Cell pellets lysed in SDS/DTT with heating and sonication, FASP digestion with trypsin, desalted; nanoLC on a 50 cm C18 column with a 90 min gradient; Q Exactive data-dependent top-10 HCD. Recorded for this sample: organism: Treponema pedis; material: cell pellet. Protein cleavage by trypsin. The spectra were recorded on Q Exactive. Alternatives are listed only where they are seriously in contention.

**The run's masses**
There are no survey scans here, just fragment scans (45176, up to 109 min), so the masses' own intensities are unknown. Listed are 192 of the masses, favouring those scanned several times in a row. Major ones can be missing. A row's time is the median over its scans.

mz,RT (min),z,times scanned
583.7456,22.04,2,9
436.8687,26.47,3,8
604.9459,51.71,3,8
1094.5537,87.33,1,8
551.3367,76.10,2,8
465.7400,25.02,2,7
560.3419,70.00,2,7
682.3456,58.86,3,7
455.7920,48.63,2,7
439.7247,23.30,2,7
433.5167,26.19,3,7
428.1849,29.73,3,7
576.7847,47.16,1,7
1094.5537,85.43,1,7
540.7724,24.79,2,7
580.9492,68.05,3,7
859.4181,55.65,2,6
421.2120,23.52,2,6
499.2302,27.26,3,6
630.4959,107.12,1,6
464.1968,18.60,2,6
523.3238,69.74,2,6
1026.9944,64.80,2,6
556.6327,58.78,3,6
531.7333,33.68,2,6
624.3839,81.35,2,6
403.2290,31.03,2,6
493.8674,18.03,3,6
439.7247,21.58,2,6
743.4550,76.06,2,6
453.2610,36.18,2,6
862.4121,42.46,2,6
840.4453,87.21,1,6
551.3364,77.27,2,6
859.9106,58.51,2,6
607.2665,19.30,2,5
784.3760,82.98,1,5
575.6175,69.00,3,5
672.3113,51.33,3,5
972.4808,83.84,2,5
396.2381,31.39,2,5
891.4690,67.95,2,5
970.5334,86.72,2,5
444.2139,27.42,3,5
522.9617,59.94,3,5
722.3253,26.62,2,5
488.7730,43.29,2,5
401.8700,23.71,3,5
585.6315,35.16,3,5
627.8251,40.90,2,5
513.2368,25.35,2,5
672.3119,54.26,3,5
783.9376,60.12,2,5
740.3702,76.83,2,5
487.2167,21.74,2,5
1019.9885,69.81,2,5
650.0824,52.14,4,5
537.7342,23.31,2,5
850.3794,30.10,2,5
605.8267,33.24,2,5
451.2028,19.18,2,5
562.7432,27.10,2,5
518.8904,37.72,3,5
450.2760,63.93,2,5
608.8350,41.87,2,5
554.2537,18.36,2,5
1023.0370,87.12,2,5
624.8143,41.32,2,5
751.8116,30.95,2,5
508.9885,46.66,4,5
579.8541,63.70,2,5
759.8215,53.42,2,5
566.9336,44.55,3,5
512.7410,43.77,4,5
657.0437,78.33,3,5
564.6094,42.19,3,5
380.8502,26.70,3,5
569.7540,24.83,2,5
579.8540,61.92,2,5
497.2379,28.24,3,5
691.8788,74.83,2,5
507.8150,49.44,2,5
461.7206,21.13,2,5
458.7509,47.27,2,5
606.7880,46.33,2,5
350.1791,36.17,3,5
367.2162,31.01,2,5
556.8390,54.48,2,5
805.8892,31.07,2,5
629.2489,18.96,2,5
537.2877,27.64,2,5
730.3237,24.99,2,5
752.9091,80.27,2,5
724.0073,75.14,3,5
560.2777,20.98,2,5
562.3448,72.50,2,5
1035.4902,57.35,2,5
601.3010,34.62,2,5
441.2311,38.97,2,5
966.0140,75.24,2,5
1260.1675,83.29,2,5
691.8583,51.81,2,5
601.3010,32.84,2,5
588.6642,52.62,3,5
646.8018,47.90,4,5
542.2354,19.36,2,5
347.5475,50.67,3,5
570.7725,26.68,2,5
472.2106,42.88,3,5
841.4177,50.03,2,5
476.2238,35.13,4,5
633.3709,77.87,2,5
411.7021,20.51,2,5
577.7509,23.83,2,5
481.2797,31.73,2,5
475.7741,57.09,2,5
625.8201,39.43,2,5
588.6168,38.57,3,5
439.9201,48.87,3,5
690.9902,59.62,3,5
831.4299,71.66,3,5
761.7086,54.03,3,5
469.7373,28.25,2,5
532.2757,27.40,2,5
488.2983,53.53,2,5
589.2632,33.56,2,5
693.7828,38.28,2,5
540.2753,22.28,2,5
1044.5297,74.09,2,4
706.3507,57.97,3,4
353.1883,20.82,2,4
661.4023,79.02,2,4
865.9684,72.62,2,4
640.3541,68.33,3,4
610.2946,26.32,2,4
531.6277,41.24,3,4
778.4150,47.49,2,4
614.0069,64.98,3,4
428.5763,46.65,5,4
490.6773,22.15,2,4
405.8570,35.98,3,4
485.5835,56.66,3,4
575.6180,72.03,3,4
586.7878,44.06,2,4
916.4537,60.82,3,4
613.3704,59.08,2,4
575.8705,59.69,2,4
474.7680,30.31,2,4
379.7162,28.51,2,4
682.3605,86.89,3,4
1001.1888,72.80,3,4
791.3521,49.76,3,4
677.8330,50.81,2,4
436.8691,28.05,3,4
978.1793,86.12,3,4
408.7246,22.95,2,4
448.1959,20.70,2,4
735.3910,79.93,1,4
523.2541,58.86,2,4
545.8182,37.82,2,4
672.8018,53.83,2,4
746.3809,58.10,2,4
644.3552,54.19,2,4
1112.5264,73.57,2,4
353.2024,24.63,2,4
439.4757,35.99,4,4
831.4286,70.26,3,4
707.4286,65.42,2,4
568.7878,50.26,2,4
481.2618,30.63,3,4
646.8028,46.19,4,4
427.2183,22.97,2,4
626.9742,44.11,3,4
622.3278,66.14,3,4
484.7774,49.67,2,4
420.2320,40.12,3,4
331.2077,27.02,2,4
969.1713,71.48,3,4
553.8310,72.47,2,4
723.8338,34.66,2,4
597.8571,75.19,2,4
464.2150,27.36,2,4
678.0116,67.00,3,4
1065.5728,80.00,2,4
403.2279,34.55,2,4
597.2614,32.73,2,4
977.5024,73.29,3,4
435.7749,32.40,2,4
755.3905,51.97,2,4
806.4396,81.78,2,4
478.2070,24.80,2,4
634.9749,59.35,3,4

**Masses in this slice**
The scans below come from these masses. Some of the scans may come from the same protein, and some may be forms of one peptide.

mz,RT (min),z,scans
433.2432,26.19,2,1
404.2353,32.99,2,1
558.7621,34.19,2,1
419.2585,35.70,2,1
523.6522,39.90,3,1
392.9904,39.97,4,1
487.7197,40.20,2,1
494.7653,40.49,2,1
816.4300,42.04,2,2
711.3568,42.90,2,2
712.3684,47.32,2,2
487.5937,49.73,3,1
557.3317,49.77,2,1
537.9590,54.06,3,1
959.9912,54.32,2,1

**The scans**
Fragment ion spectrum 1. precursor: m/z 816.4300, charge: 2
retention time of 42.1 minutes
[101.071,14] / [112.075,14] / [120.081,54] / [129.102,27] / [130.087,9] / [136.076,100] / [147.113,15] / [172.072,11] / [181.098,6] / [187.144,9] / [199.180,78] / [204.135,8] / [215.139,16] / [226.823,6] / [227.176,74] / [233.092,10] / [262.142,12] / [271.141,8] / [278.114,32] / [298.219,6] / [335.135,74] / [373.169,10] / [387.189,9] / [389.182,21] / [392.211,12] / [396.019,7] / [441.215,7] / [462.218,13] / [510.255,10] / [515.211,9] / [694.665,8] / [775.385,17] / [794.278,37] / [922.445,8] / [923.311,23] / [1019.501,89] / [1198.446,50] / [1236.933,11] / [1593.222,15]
What each peak is: [(1019.50, "y10"), (199.18, "a2"), (227.18, "b2"), (129.10, "y1-H2O"), (147.11, "y1"), (101.07, "Q immonium"), (392.21, "y4"), (510.26, "y10++"), (130.09, "y1-NH3"), (515.21, "PSQSD internal"), (387.19, "ITGD internal"), (922.45, "y9"), (204.14, "y2")]
Candidate: LIITGDPSQSDITSGK
Confidence: fairly high
Also possible: nothing close
Protein: PhoH-like protein (TPE_1829, S6A0Q5, Treponema pedis)

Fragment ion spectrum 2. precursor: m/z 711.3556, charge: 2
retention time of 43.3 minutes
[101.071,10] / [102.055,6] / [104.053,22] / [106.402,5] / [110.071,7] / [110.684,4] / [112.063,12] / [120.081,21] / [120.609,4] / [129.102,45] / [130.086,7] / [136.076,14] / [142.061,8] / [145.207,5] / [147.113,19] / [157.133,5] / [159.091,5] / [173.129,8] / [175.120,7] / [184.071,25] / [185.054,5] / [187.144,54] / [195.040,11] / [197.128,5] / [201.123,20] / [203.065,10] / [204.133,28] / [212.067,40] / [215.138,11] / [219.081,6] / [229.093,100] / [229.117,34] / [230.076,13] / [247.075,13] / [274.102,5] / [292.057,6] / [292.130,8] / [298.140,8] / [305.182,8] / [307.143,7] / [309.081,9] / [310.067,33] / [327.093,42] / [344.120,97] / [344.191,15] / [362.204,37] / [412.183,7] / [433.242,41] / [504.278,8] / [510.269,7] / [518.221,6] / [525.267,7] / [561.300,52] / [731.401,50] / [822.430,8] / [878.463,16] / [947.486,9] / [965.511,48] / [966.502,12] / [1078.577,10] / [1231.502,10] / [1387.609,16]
What each peak is: [(229.09, "b2"), (344.12, "b3"), (561.30, "y7"), (731.40, "y9"), (965.51, "y11"), (129.10, "y1-H2O"), (327.09, "b3-NH3"), (433.24, "y5"), (212.07, "b2-NH3"), (362.20, "y4"), (229.12, "DI internal"), (204.13, "y2"), (120.08, "F immonium"), (201.12, "IS internal"), (147.11, "y1"), (878.46, "y10"), (344.19, "y4-H2O"), (230.08, "ND internal"), (1078.58, "y12"), (947.49, "y11-H2O"), (305.18, "y3"), (173.13, "IS-CO internal"), (292.13, "SFG internal"), (504.28, "y6"), (130.09, "y1-NH3")]
Candidate: NNDISFGLGAAGTGK
Confidence: high
Also possible: nothing close
Protein: PhoH-like protein (TPE_1829, S6A0Q5, Treponema pedis)

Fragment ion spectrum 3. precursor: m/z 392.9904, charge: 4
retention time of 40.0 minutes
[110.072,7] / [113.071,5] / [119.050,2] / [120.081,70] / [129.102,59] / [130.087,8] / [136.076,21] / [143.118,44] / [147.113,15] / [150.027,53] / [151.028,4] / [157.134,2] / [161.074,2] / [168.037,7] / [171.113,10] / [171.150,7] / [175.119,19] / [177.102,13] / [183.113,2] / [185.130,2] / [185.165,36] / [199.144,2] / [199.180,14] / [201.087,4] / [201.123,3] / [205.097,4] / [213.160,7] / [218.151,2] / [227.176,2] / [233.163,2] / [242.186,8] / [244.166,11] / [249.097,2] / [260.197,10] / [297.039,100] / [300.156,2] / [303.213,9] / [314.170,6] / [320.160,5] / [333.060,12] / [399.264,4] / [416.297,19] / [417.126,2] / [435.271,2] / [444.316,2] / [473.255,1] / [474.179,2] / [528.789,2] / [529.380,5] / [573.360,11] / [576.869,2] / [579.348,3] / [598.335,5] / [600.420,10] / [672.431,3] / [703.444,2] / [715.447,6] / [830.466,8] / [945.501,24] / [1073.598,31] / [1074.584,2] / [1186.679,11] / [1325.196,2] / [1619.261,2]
What each peak is: [(143.12, "a2"), (1073.60, "y9"), (945.50, "y8"), (175.12, "y1"), (416.30, "y3"), (1186.68, "y10"), (600.42, "y5"), (171.11, "b2"), (303.21, "y2"), (830.47, "y7"), (242.19, "a3"), (715.45, "y6"), (529.38, "y4"), (300.16, "DAL internal"), (528.79, "y9-NH3++"), (417.13, "DDDA internal"), (473.26, "y8++")]
Candidate: AVVILKDDDALLKR
Confidence: high
Also possible: nothing close
Protein: Large ribosomal subunit protein uL4 (rplD, S6A981, Treponema pedis)

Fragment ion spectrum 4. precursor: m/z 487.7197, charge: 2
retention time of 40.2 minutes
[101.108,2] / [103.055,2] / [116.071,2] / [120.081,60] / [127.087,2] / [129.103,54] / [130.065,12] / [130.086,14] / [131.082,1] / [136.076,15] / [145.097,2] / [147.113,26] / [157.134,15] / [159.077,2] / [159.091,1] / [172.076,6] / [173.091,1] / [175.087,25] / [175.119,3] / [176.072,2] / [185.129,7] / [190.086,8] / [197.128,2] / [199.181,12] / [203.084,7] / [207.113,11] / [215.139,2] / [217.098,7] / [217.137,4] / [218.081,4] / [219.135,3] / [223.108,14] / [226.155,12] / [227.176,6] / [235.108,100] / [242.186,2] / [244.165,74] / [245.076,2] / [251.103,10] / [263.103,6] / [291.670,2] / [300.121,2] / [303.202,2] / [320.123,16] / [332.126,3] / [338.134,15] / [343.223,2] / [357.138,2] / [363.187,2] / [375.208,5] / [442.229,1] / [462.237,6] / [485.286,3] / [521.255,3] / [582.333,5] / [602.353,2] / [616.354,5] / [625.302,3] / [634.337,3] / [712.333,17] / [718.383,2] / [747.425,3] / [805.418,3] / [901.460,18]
What each peak is: [(235.11, "a2"), (244.17, "y2"), (120.08, "F immonium"), (129.10, "y1-H2O"), (147.11, "y1"), (712.33, "y6"), (320.12, "SYS-H2O internal"), (136.08, "Y immonium"), (338.13, "SYS internal"), (223.11, "y4-NH3++"), (130.09, "y1-NH3"), (226.16, "y2-H2O"), (251.10, "SY internal"), (462.24, "y4"), (263.10, "b2"), (375.21, "y3"), (332.13, "b3-H2O"), (625.30, "y5"), (101.11, "K immonium")]
Candidate: DFSYSMPK
Confidence: high
Also possible: nothing close
Protein: Large ribosomal subunit protein uL4 (rplD, S6A981, Treponema pedis)

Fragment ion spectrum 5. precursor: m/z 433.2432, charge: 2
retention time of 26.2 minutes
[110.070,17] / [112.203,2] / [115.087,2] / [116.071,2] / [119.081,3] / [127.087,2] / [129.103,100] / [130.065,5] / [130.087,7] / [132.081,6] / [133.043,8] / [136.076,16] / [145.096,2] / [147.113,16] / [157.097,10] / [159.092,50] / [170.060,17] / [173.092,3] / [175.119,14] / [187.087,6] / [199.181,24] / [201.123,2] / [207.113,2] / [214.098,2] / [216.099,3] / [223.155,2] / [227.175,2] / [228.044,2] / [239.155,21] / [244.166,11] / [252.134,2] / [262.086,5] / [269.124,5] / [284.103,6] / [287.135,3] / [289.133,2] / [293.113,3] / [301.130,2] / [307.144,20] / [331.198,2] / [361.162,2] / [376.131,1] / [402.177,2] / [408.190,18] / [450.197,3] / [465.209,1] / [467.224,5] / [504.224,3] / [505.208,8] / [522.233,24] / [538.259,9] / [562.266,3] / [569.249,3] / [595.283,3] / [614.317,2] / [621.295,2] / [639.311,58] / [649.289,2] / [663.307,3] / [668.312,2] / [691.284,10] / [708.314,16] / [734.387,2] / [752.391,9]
What each peak is: [(639.31, "y5"), (199.18, "a2"), (136.08, "Y immonium"), (175.12, "y1"), (538.26, "y4"), (752.39, "y6"), (467.22, "y3"), (287.14, "y2-NH3"), (450.20, "y3-NH3"), (734.39, "y6-H2O"), (227.18, "b2"), (621.30, "y5-H2O")]
Candidate: IITAYER
Confidence: fairly high
Also possible: nothing close
Protein: PhoH-like protein (TPE_1829, S6A0Q5, Treponema pedis)

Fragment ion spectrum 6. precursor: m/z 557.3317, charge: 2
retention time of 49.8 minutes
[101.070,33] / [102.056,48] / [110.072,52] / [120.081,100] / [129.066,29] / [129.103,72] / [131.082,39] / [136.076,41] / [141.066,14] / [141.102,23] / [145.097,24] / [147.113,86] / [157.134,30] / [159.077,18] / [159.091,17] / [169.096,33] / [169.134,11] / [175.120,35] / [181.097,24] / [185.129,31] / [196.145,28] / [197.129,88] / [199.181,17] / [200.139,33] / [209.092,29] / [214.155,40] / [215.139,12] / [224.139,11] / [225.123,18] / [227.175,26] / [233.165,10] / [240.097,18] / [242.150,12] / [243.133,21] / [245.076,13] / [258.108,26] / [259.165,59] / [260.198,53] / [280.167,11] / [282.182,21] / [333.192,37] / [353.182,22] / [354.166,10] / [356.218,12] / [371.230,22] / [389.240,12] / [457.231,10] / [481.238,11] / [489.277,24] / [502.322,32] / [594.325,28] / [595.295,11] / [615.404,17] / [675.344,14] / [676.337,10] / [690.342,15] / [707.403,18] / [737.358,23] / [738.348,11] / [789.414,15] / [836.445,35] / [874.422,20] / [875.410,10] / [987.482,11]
What each peak is: [(147.11, "y1"), (129.10, "y1-H2O"), (260.20, "y2"), (102.06, "E immonium"), (214.16, "a2"), (836.45, "b7-H2O"), (101.07, "a1"), (502.32, "y4"), (594.33, "b5-H2O"), (371.23, "y3-H2O"), (353.18, "b3-H2O"), (225.12, "b2-NH3"), (707.40, "b6-H2O"), (615.40, "y5"), (389.24, "y3"), (242.15, "b2"), (356.22, "LLE internal"), (481.24, "b4-H2O"), (224.14, "b2-H2O"), (354.17, "b3-NH3")]
Candidate: QLEQLLEIK
Confidence: high
Also possible: nothing close
Protein: Diadenylate cyclase (dacA, S6A1H2, Treponema pedis)

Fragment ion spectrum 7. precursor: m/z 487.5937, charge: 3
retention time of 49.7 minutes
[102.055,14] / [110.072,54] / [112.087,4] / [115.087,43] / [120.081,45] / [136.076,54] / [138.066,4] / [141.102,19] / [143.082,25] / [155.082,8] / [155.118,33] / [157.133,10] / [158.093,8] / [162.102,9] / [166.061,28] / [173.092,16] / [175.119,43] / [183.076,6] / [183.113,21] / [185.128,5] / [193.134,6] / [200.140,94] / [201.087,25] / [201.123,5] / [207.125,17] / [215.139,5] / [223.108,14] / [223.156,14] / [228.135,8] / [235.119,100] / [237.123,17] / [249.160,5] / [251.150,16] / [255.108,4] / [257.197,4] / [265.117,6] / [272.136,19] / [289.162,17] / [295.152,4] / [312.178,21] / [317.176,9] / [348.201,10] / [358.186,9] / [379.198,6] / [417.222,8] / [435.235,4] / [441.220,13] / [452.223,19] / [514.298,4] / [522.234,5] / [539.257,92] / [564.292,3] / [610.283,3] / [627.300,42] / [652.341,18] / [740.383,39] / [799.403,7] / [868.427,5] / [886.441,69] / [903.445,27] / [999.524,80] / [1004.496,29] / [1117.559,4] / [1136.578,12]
What each peak is: [(235.12, "PH internal"), (200.14, "a2"), (539.26, "y4"), (999.52, "y8"), (886.44, "y7"), (110.07, "H immonium"), (136.08, "Y immonium"), (120.08, "F immonium"), (175.12, "y1"), (183.11, "LS-H2O internal"), (272.14, "y2-NH3"), (452.22, "y3"), (652.34, "y5"), (207.13, "PH-CO internal"), (289.16, "y2"), (251.15, "HL internal"), (223.16, "HL-CO internal"), (1136.58, "y9"), (348.20, "IPH internal"), (228.14, "b2"), (158.09, "y1-NH3"), (799.40, "y6"), (522.23, "y4-NH3"), (868.43, "y7-H2O"), (201.12, "LS internal"), (112.09, "R-NH3 immonium"), (435.24, "PHLS internal")]
Candidate: NIPHLSFLSYNR
Confidence: high
Also possible: nothing close
Protein: Large ribosomal subunit protein uL4 (rplD, S6A981, Treponema pedis)

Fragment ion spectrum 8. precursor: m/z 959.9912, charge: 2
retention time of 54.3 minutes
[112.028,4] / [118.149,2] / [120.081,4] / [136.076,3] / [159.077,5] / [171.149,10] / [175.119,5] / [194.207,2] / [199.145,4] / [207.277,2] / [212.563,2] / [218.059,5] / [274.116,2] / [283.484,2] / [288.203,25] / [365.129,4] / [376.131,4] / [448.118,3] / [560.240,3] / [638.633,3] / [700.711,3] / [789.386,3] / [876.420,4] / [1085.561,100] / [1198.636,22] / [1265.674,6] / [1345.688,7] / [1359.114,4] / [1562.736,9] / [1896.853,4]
What each peak is: [(1085.56, "y9"), (288.20, "y2"), (1198.64, "y10"), (171.15, "a2"), (1562.74, "y13"), (1345.69, "y11"), (175.12, "y1"), (218.06, "GC[Carbamidomethyl] internal"), (159.08, "SA internal"), (199.15, "b2"), (120.08, "F immonium"), (365.13, "GC[Carbamidomethyl]F internal"), (376.13, "SAGC[Carbamidomethyl] internal")]
Candidate: VVSAGC[Carbamidomethyl]FLPLSEQQDIR
Confidence: fairly high
Also possible: nothing close
Protein: Diadenylate cyclase (dacA, S6A1H2, Treponema pedis)

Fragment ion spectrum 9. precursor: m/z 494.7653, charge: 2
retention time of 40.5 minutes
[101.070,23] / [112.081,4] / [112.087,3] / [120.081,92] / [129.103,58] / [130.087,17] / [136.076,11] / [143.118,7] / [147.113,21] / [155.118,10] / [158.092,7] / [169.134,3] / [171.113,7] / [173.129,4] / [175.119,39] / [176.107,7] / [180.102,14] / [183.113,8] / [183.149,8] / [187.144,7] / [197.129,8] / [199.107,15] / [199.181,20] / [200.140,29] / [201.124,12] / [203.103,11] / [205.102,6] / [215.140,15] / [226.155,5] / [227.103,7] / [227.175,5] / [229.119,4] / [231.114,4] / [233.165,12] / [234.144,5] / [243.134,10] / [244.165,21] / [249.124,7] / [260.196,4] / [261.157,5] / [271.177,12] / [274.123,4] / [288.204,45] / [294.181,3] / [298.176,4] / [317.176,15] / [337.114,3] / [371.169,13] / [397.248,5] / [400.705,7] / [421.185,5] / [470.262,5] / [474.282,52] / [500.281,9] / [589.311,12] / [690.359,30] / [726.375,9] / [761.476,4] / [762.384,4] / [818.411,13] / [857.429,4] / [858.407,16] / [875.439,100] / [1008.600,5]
What each peak is: [(875.44, "y7"), (474.28, "y3"), (288.20, "y2"), (175.12, "y1"), (690.36, "y5"), (101.07, "Q immonium"), (858.41, "y7-NH3"), (818.41, "y6"), (589.31, "y4"), (271.18, "a3"), (400.71, "y6-H2O++"), (158.09, "y1-NH3"), (171.11, "b2"), (143.12, "a2"), (857.43, "y7-H2O"), (112.09, "R-NH3 immonium")]
Candidate: IGQTDWLR
Confidence: high
Also possible: nothing close
Protein: Diadenylate cyclase (dacA, S6A1H2, Treponema pedis)

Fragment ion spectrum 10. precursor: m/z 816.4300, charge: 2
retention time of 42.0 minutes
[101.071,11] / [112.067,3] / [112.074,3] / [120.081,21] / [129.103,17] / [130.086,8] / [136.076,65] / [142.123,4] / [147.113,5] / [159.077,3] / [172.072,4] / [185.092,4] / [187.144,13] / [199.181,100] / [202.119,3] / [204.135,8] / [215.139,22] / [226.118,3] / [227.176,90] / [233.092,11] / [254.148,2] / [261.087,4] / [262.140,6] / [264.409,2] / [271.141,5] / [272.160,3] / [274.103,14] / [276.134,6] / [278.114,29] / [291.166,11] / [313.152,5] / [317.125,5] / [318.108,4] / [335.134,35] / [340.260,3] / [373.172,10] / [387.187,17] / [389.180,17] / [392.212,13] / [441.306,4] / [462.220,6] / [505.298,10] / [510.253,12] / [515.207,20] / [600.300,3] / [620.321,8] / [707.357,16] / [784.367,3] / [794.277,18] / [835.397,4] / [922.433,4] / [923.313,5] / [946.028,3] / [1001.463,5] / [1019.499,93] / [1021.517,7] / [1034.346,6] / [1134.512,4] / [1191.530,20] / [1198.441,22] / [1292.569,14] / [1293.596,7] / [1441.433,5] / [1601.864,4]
The same precursor as scan 1 and at about the same time. Shared peaks include that scan's b2, y1, y2, y4, y9, y10 and y10++.
What each peak is: [(199.18, "a2"), (1019.50, "y10"), (227.18, "b2"), (215.14, "IT internal"), (515.21, "PSQSD internal"), (1191.53, "y12"), (387.19, "ITGD internal"), (129.10, "y1-H2O"), (707.36, "y7"), (274.10, "TGD internal"), (187.14, "IT-CO internal"), (392.21, "y4"), (510.25, "y10++"), (291.17, "y3"), (101.07, "Q immonium"), (505.30, "y5"), (620.32, "y6"), (130.09, "y1-NH3"), (204.14, "y2"), (313.15, "PSQ internal"), (147.11, "y1"), (441.31, "b4"), (922.43, "y9"), (1134.51, "y11"), (185.09, "PS internal"), (340.26, "b3"), (159.08, "TG internal"), (272.16, "ITG internal"), (254.15, "ITG-H2O internal")]
Candidate: LIITGDPSQSDITSGK
Confidence: high
Also possible: nothing close
Protein: PhoH-like protein (TPE_1829, S6A0Q5, Treponema pedis)

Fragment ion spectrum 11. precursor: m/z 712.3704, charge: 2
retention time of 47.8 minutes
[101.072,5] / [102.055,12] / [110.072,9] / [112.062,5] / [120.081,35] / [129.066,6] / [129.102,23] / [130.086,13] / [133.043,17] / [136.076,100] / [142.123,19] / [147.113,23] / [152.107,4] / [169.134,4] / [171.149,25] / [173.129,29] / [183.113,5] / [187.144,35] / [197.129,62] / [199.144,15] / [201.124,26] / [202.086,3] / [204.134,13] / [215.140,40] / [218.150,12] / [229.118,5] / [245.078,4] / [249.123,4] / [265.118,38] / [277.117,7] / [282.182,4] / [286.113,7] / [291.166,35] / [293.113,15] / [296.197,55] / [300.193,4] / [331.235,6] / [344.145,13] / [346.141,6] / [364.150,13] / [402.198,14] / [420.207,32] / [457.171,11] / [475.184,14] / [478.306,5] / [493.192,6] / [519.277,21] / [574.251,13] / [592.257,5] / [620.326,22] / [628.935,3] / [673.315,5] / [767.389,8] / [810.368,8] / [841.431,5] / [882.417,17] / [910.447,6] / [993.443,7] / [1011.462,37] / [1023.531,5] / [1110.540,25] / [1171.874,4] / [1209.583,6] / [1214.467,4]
What each peak is: [(197.13, "b2-H2O"), (296.20, "b3-H2O"), (215.14, "b2"), (1011.46, "y9"), (120.08, "F immonium"), (187.14, "a2"), (291.17, "y3"), (420.21, "y4"), (173.13, "TV-CO internal"), (201.12, "TV internal"), (1110.54, "y10"), (171.15, "VV-CO internal"), (129.10, "y1-H2O"), (147.11, "y1"), (620.33, "y6"), (519.28, "y5"), (882.42, "y8"), (199.14, "VV internal"), (402.20, "y4-H2O"), (130.09, "y1-NH3"), (204.13, "y2"), (344.15, "VED internal"), (364.15, "DFT internal"), (102.06, "E immonium"), (767.39, "y7"), (993.44, "y9-H2O"), (1209.58, "y11"), (493.19, "EDFT internal"), (346.14, "DFT-H2O internal"), (229.12, "VE internal"), (183.11, "TV-H2O internal"), (245.08, "ED internal"), (300.19, "TVV internal"), (282.18, "TVV-H2O internal"), (249.12, "FT internal")]
Candidate: LTVVEDFTVESGK
Confidence: high
Also possible: nothing close
Protein: Large ribosomal subunit protein uL4 (rplD, S6A981, Treponema pedis)

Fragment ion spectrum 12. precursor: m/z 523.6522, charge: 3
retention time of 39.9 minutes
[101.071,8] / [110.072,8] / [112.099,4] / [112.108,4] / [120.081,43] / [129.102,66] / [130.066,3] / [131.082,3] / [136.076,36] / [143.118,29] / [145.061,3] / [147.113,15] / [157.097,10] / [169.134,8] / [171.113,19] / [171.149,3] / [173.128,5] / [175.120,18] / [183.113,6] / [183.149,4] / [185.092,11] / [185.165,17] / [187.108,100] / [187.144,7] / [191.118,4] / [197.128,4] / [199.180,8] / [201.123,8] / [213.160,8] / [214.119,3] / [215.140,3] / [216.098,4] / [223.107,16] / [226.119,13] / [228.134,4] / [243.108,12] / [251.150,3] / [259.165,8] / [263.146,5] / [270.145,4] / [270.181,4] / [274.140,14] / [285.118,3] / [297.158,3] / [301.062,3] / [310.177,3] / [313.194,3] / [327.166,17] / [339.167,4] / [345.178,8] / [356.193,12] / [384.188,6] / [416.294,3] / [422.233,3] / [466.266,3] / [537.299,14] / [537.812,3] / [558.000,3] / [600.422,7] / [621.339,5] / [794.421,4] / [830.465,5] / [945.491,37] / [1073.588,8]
Same neutral mass as scan 3, in a different charge state and at about the same time. Shared peaks include that scan's b2, y1, y3, y5, y7, y8 and y9.
What each peak is: [(945.49, "y8"), (143.12, "a2"), (171.11, "b2"), (175.12, "y1"), (537.30, "y9++"), (1073.59, "y9"), (600.42, "y5"), (830.47, "y7"), (270.18, "b3"), (416.29, "y3")]
Candidate: AVVILKDDDALLKR
Confidence: high
Also possible: nothing close
Protein: Large ribosomal subunit protein uL4 (rplD, S6A981, Treponema pedis)

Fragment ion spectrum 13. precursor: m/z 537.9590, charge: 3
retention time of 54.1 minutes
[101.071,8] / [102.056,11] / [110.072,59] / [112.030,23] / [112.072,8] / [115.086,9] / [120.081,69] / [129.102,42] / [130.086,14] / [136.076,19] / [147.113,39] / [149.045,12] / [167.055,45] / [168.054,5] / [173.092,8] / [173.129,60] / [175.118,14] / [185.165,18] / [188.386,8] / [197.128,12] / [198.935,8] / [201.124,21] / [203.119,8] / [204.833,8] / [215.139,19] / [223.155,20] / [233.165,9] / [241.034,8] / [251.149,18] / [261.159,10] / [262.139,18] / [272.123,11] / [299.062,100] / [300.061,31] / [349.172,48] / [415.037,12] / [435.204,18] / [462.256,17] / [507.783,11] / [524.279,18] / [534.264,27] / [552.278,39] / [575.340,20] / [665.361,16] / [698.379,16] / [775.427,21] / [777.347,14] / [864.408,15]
What each peak is: [(110.07, "H immonium"), (349.17, "y3"), (129.10, "y1-H2O"), (147.11, "y1"), (552.28, "b5"), (534.26, "b5-H2O"), (775.43, "y7"), (223.16, "a2"), (575.34, "y5"), (251.15, "b2"), (262.14, "y2"), (524.28, "a5"), (462.26, "y4"), (665.36, "b6"), (130.09, "y1-NH3"), (102.06, "E immonium"), (272.12, "AAE internal")]
Candidate: HIDSVLTAAEILSDK
Confidence: high
Also possible: nothing close
Protein: Diadenylate cyclase (dacA, S6A1H2, Treponema pedis)

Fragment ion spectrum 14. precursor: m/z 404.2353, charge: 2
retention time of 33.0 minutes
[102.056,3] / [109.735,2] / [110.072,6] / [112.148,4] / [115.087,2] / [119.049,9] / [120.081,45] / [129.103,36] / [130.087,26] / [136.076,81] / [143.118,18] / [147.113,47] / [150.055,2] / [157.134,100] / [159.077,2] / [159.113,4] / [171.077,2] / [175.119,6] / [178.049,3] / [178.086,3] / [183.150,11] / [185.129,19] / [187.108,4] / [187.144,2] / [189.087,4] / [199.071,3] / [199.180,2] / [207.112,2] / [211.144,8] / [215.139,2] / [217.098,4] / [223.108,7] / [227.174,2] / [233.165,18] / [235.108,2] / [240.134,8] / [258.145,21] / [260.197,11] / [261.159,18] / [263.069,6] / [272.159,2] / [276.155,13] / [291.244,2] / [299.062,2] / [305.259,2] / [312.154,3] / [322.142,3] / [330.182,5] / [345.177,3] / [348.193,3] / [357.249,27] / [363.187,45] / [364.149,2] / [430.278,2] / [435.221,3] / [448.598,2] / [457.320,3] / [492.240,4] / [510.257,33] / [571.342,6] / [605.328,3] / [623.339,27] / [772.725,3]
What each peak is: [(157.13, "a2"), (147.11, "y1"), (120.08, "F immonium"), (363.19, "y3"), (129.10, "y1-H2O"), (510.26, "y4"), (623.34, "y5"), (130.09, "y1-NH3"), (258.15, "y2-H2O"), (185.13, "b2"), (261.16, "IF internal"), (233.17, "IF-CO internal"), (276.16, "y2"), (330.18, "IFS-H2O internal"), (492.24, "y4-H2O"), (217.10, "FS-H2O internal"), (345.18, "y3-H2O"), (102.06, "E immonium"), (348.19, "IFS internal"), (605.33, "y5-H2O"), (364.15, "FSE internal"), (235.11, "FS internal"), (199.18, "II-CO internal"), (227.17, "II internal"), (207.11, "FS-CO internal")]
Candidate: AIIFSEK
Confidence: low
Also possible: ALIFSEK [low]
Protein: Arginine biosynthesis bifunctional protein ArgJ (argJ, A0A7W8LMG0, Treponema ruminis)

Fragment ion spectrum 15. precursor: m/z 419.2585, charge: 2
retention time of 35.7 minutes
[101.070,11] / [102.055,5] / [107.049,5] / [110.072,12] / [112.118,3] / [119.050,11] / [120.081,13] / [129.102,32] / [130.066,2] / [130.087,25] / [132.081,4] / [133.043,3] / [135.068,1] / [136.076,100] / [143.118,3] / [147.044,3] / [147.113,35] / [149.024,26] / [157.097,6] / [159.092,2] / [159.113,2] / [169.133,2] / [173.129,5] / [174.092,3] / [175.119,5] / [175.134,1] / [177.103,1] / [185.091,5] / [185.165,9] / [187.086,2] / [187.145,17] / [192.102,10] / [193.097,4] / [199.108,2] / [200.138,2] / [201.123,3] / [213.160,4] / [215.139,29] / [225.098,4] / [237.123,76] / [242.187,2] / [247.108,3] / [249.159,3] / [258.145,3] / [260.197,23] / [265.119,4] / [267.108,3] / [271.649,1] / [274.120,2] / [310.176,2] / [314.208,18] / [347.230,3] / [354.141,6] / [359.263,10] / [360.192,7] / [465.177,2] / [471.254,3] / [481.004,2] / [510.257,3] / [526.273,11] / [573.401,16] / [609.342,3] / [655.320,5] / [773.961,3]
What each peak is: [(136.08, "Y immonium"), (237.12, "a2"), (147.11, "y1"), (129.10, "y1-H2O"), (215.14, "TI internal"), (130.09, "y1-NH3"), (260.20, "y2"), (314.21, "TIV internal"), (187.15, "TI-CO internal"), (573.40, "y5"), (359.26, "y3"), (185.17, "IV-CO internal"), (213.16, "IV internal"), (265.12, "b2"), (247.11, "b2-H2O"), (242.19, "y2-H2O")]
Candidate: TYTIVLK
Confidence: very low
Also possible: nothing close
Protein: PhoH-like protein (TPE_1829, S6A0Q5, Treponema pedis), if the peptide is right

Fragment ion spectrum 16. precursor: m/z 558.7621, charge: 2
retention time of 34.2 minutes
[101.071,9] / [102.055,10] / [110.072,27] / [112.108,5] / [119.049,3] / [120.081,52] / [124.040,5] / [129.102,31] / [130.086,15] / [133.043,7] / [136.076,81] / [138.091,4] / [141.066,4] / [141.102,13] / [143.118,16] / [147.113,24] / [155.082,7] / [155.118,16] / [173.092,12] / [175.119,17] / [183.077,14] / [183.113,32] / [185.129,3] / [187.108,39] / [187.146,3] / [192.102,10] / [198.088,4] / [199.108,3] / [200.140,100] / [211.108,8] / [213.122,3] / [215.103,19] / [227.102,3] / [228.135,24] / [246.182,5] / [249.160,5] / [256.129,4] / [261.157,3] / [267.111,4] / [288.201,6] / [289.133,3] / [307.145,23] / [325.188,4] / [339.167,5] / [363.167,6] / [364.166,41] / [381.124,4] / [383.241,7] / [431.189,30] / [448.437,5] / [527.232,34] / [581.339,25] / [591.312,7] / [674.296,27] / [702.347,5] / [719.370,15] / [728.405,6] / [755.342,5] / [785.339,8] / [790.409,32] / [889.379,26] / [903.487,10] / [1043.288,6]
What each peak is: [(200.14, "a2"), (136.08, "Y immonium"), (120.08, "F immonium"), (364.17, "y3"), (527.23, "y4"), (129.10, "y1-H2O"), (674.30, "y5"), (889.38, "y7"), (147.11, "y1"), (228.14, "b2"), (307.15, "y2"), (130.09, "y1-NH3"), (101.07, "Q immonium"), (785.34, "y6-NH3"), (211.11, "b2-NH3"), (133.04, "C(cam) immonium"), (363.17, "SQF internal"), (381.12, "YGC[Carbamidomethyl] internal"), (289.13, "y2-H2O")]
Candidate: NLSQFYGC[Carbamidomethyl]K
Confidence: high
Also possible: nothing close
Protein: Large ribosomal subunit protein uL4 (rplD, S6A981, Treponema pedis)

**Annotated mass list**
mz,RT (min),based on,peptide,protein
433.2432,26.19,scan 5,IITAYER,PhoH-like protein (S6A0Q5)
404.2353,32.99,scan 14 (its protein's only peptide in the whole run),AIIFSEK (I or L uncertain),argJ (rests on one peptide)
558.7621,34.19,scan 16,NLSQFYGC[Carbamidomethyl]K,rplD
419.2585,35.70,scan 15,TYTIVLK (only a guess),"PhoH-like protein (S6A0Q5), if the peptide is right"
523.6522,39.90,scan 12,AVVILKDDDALLKR,rplD
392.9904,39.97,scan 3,AVVILKDDDALLKR,rplD
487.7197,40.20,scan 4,DFSYSMPK,rplD
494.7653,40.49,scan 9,IGQTDWLR,dacA
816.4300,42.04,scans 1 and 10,LIITGDPSQSDITSGK,PhoH-like protein (S6A0Q5)
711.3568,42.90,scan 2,NNDISFGLGAAGTGK,PhoH-like protein (S6A0Q5)
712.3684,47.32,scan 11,LTVVEDFTVESGK,rplD
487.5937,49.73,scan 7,NIPHLSFLSYNR,rplD
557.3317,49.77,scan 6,QLEQLLEIK,dacA
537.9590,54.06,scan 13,HIDSVLTAAEILSDK,dacA
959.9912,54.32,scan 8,VVSAGC[Carbamidomethyl]FLPLSEQQDIR,dacA

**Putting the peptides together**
- Scans 1, 2, 5 and 10: 3 peptides of PhoH-like protein (TPE_1829, S6A0Q5, Treponema pedis). These scans cover residues 125-139, 256-271 and 307-313 of its 320 residues. Scan 15 may belong here too.
- Scans 3, 4, 7, 11, 12 and 16: 5 peptides of Large ribosomal subunit protein uL4 (rplD, S6A981, Treponema pedis). These scans cover residues 74-81, 101-113, 130-143, 147-158 and 179-187 of its 190 residues.
- Scans 6, 8, 9 and 13: 4 peptides of Diadenylate cyclase (dacA, S6A1H2, Treponema pedis). These scans cover residues 95-102, 111-125, 180-196 and 247-255 of its 275 residues.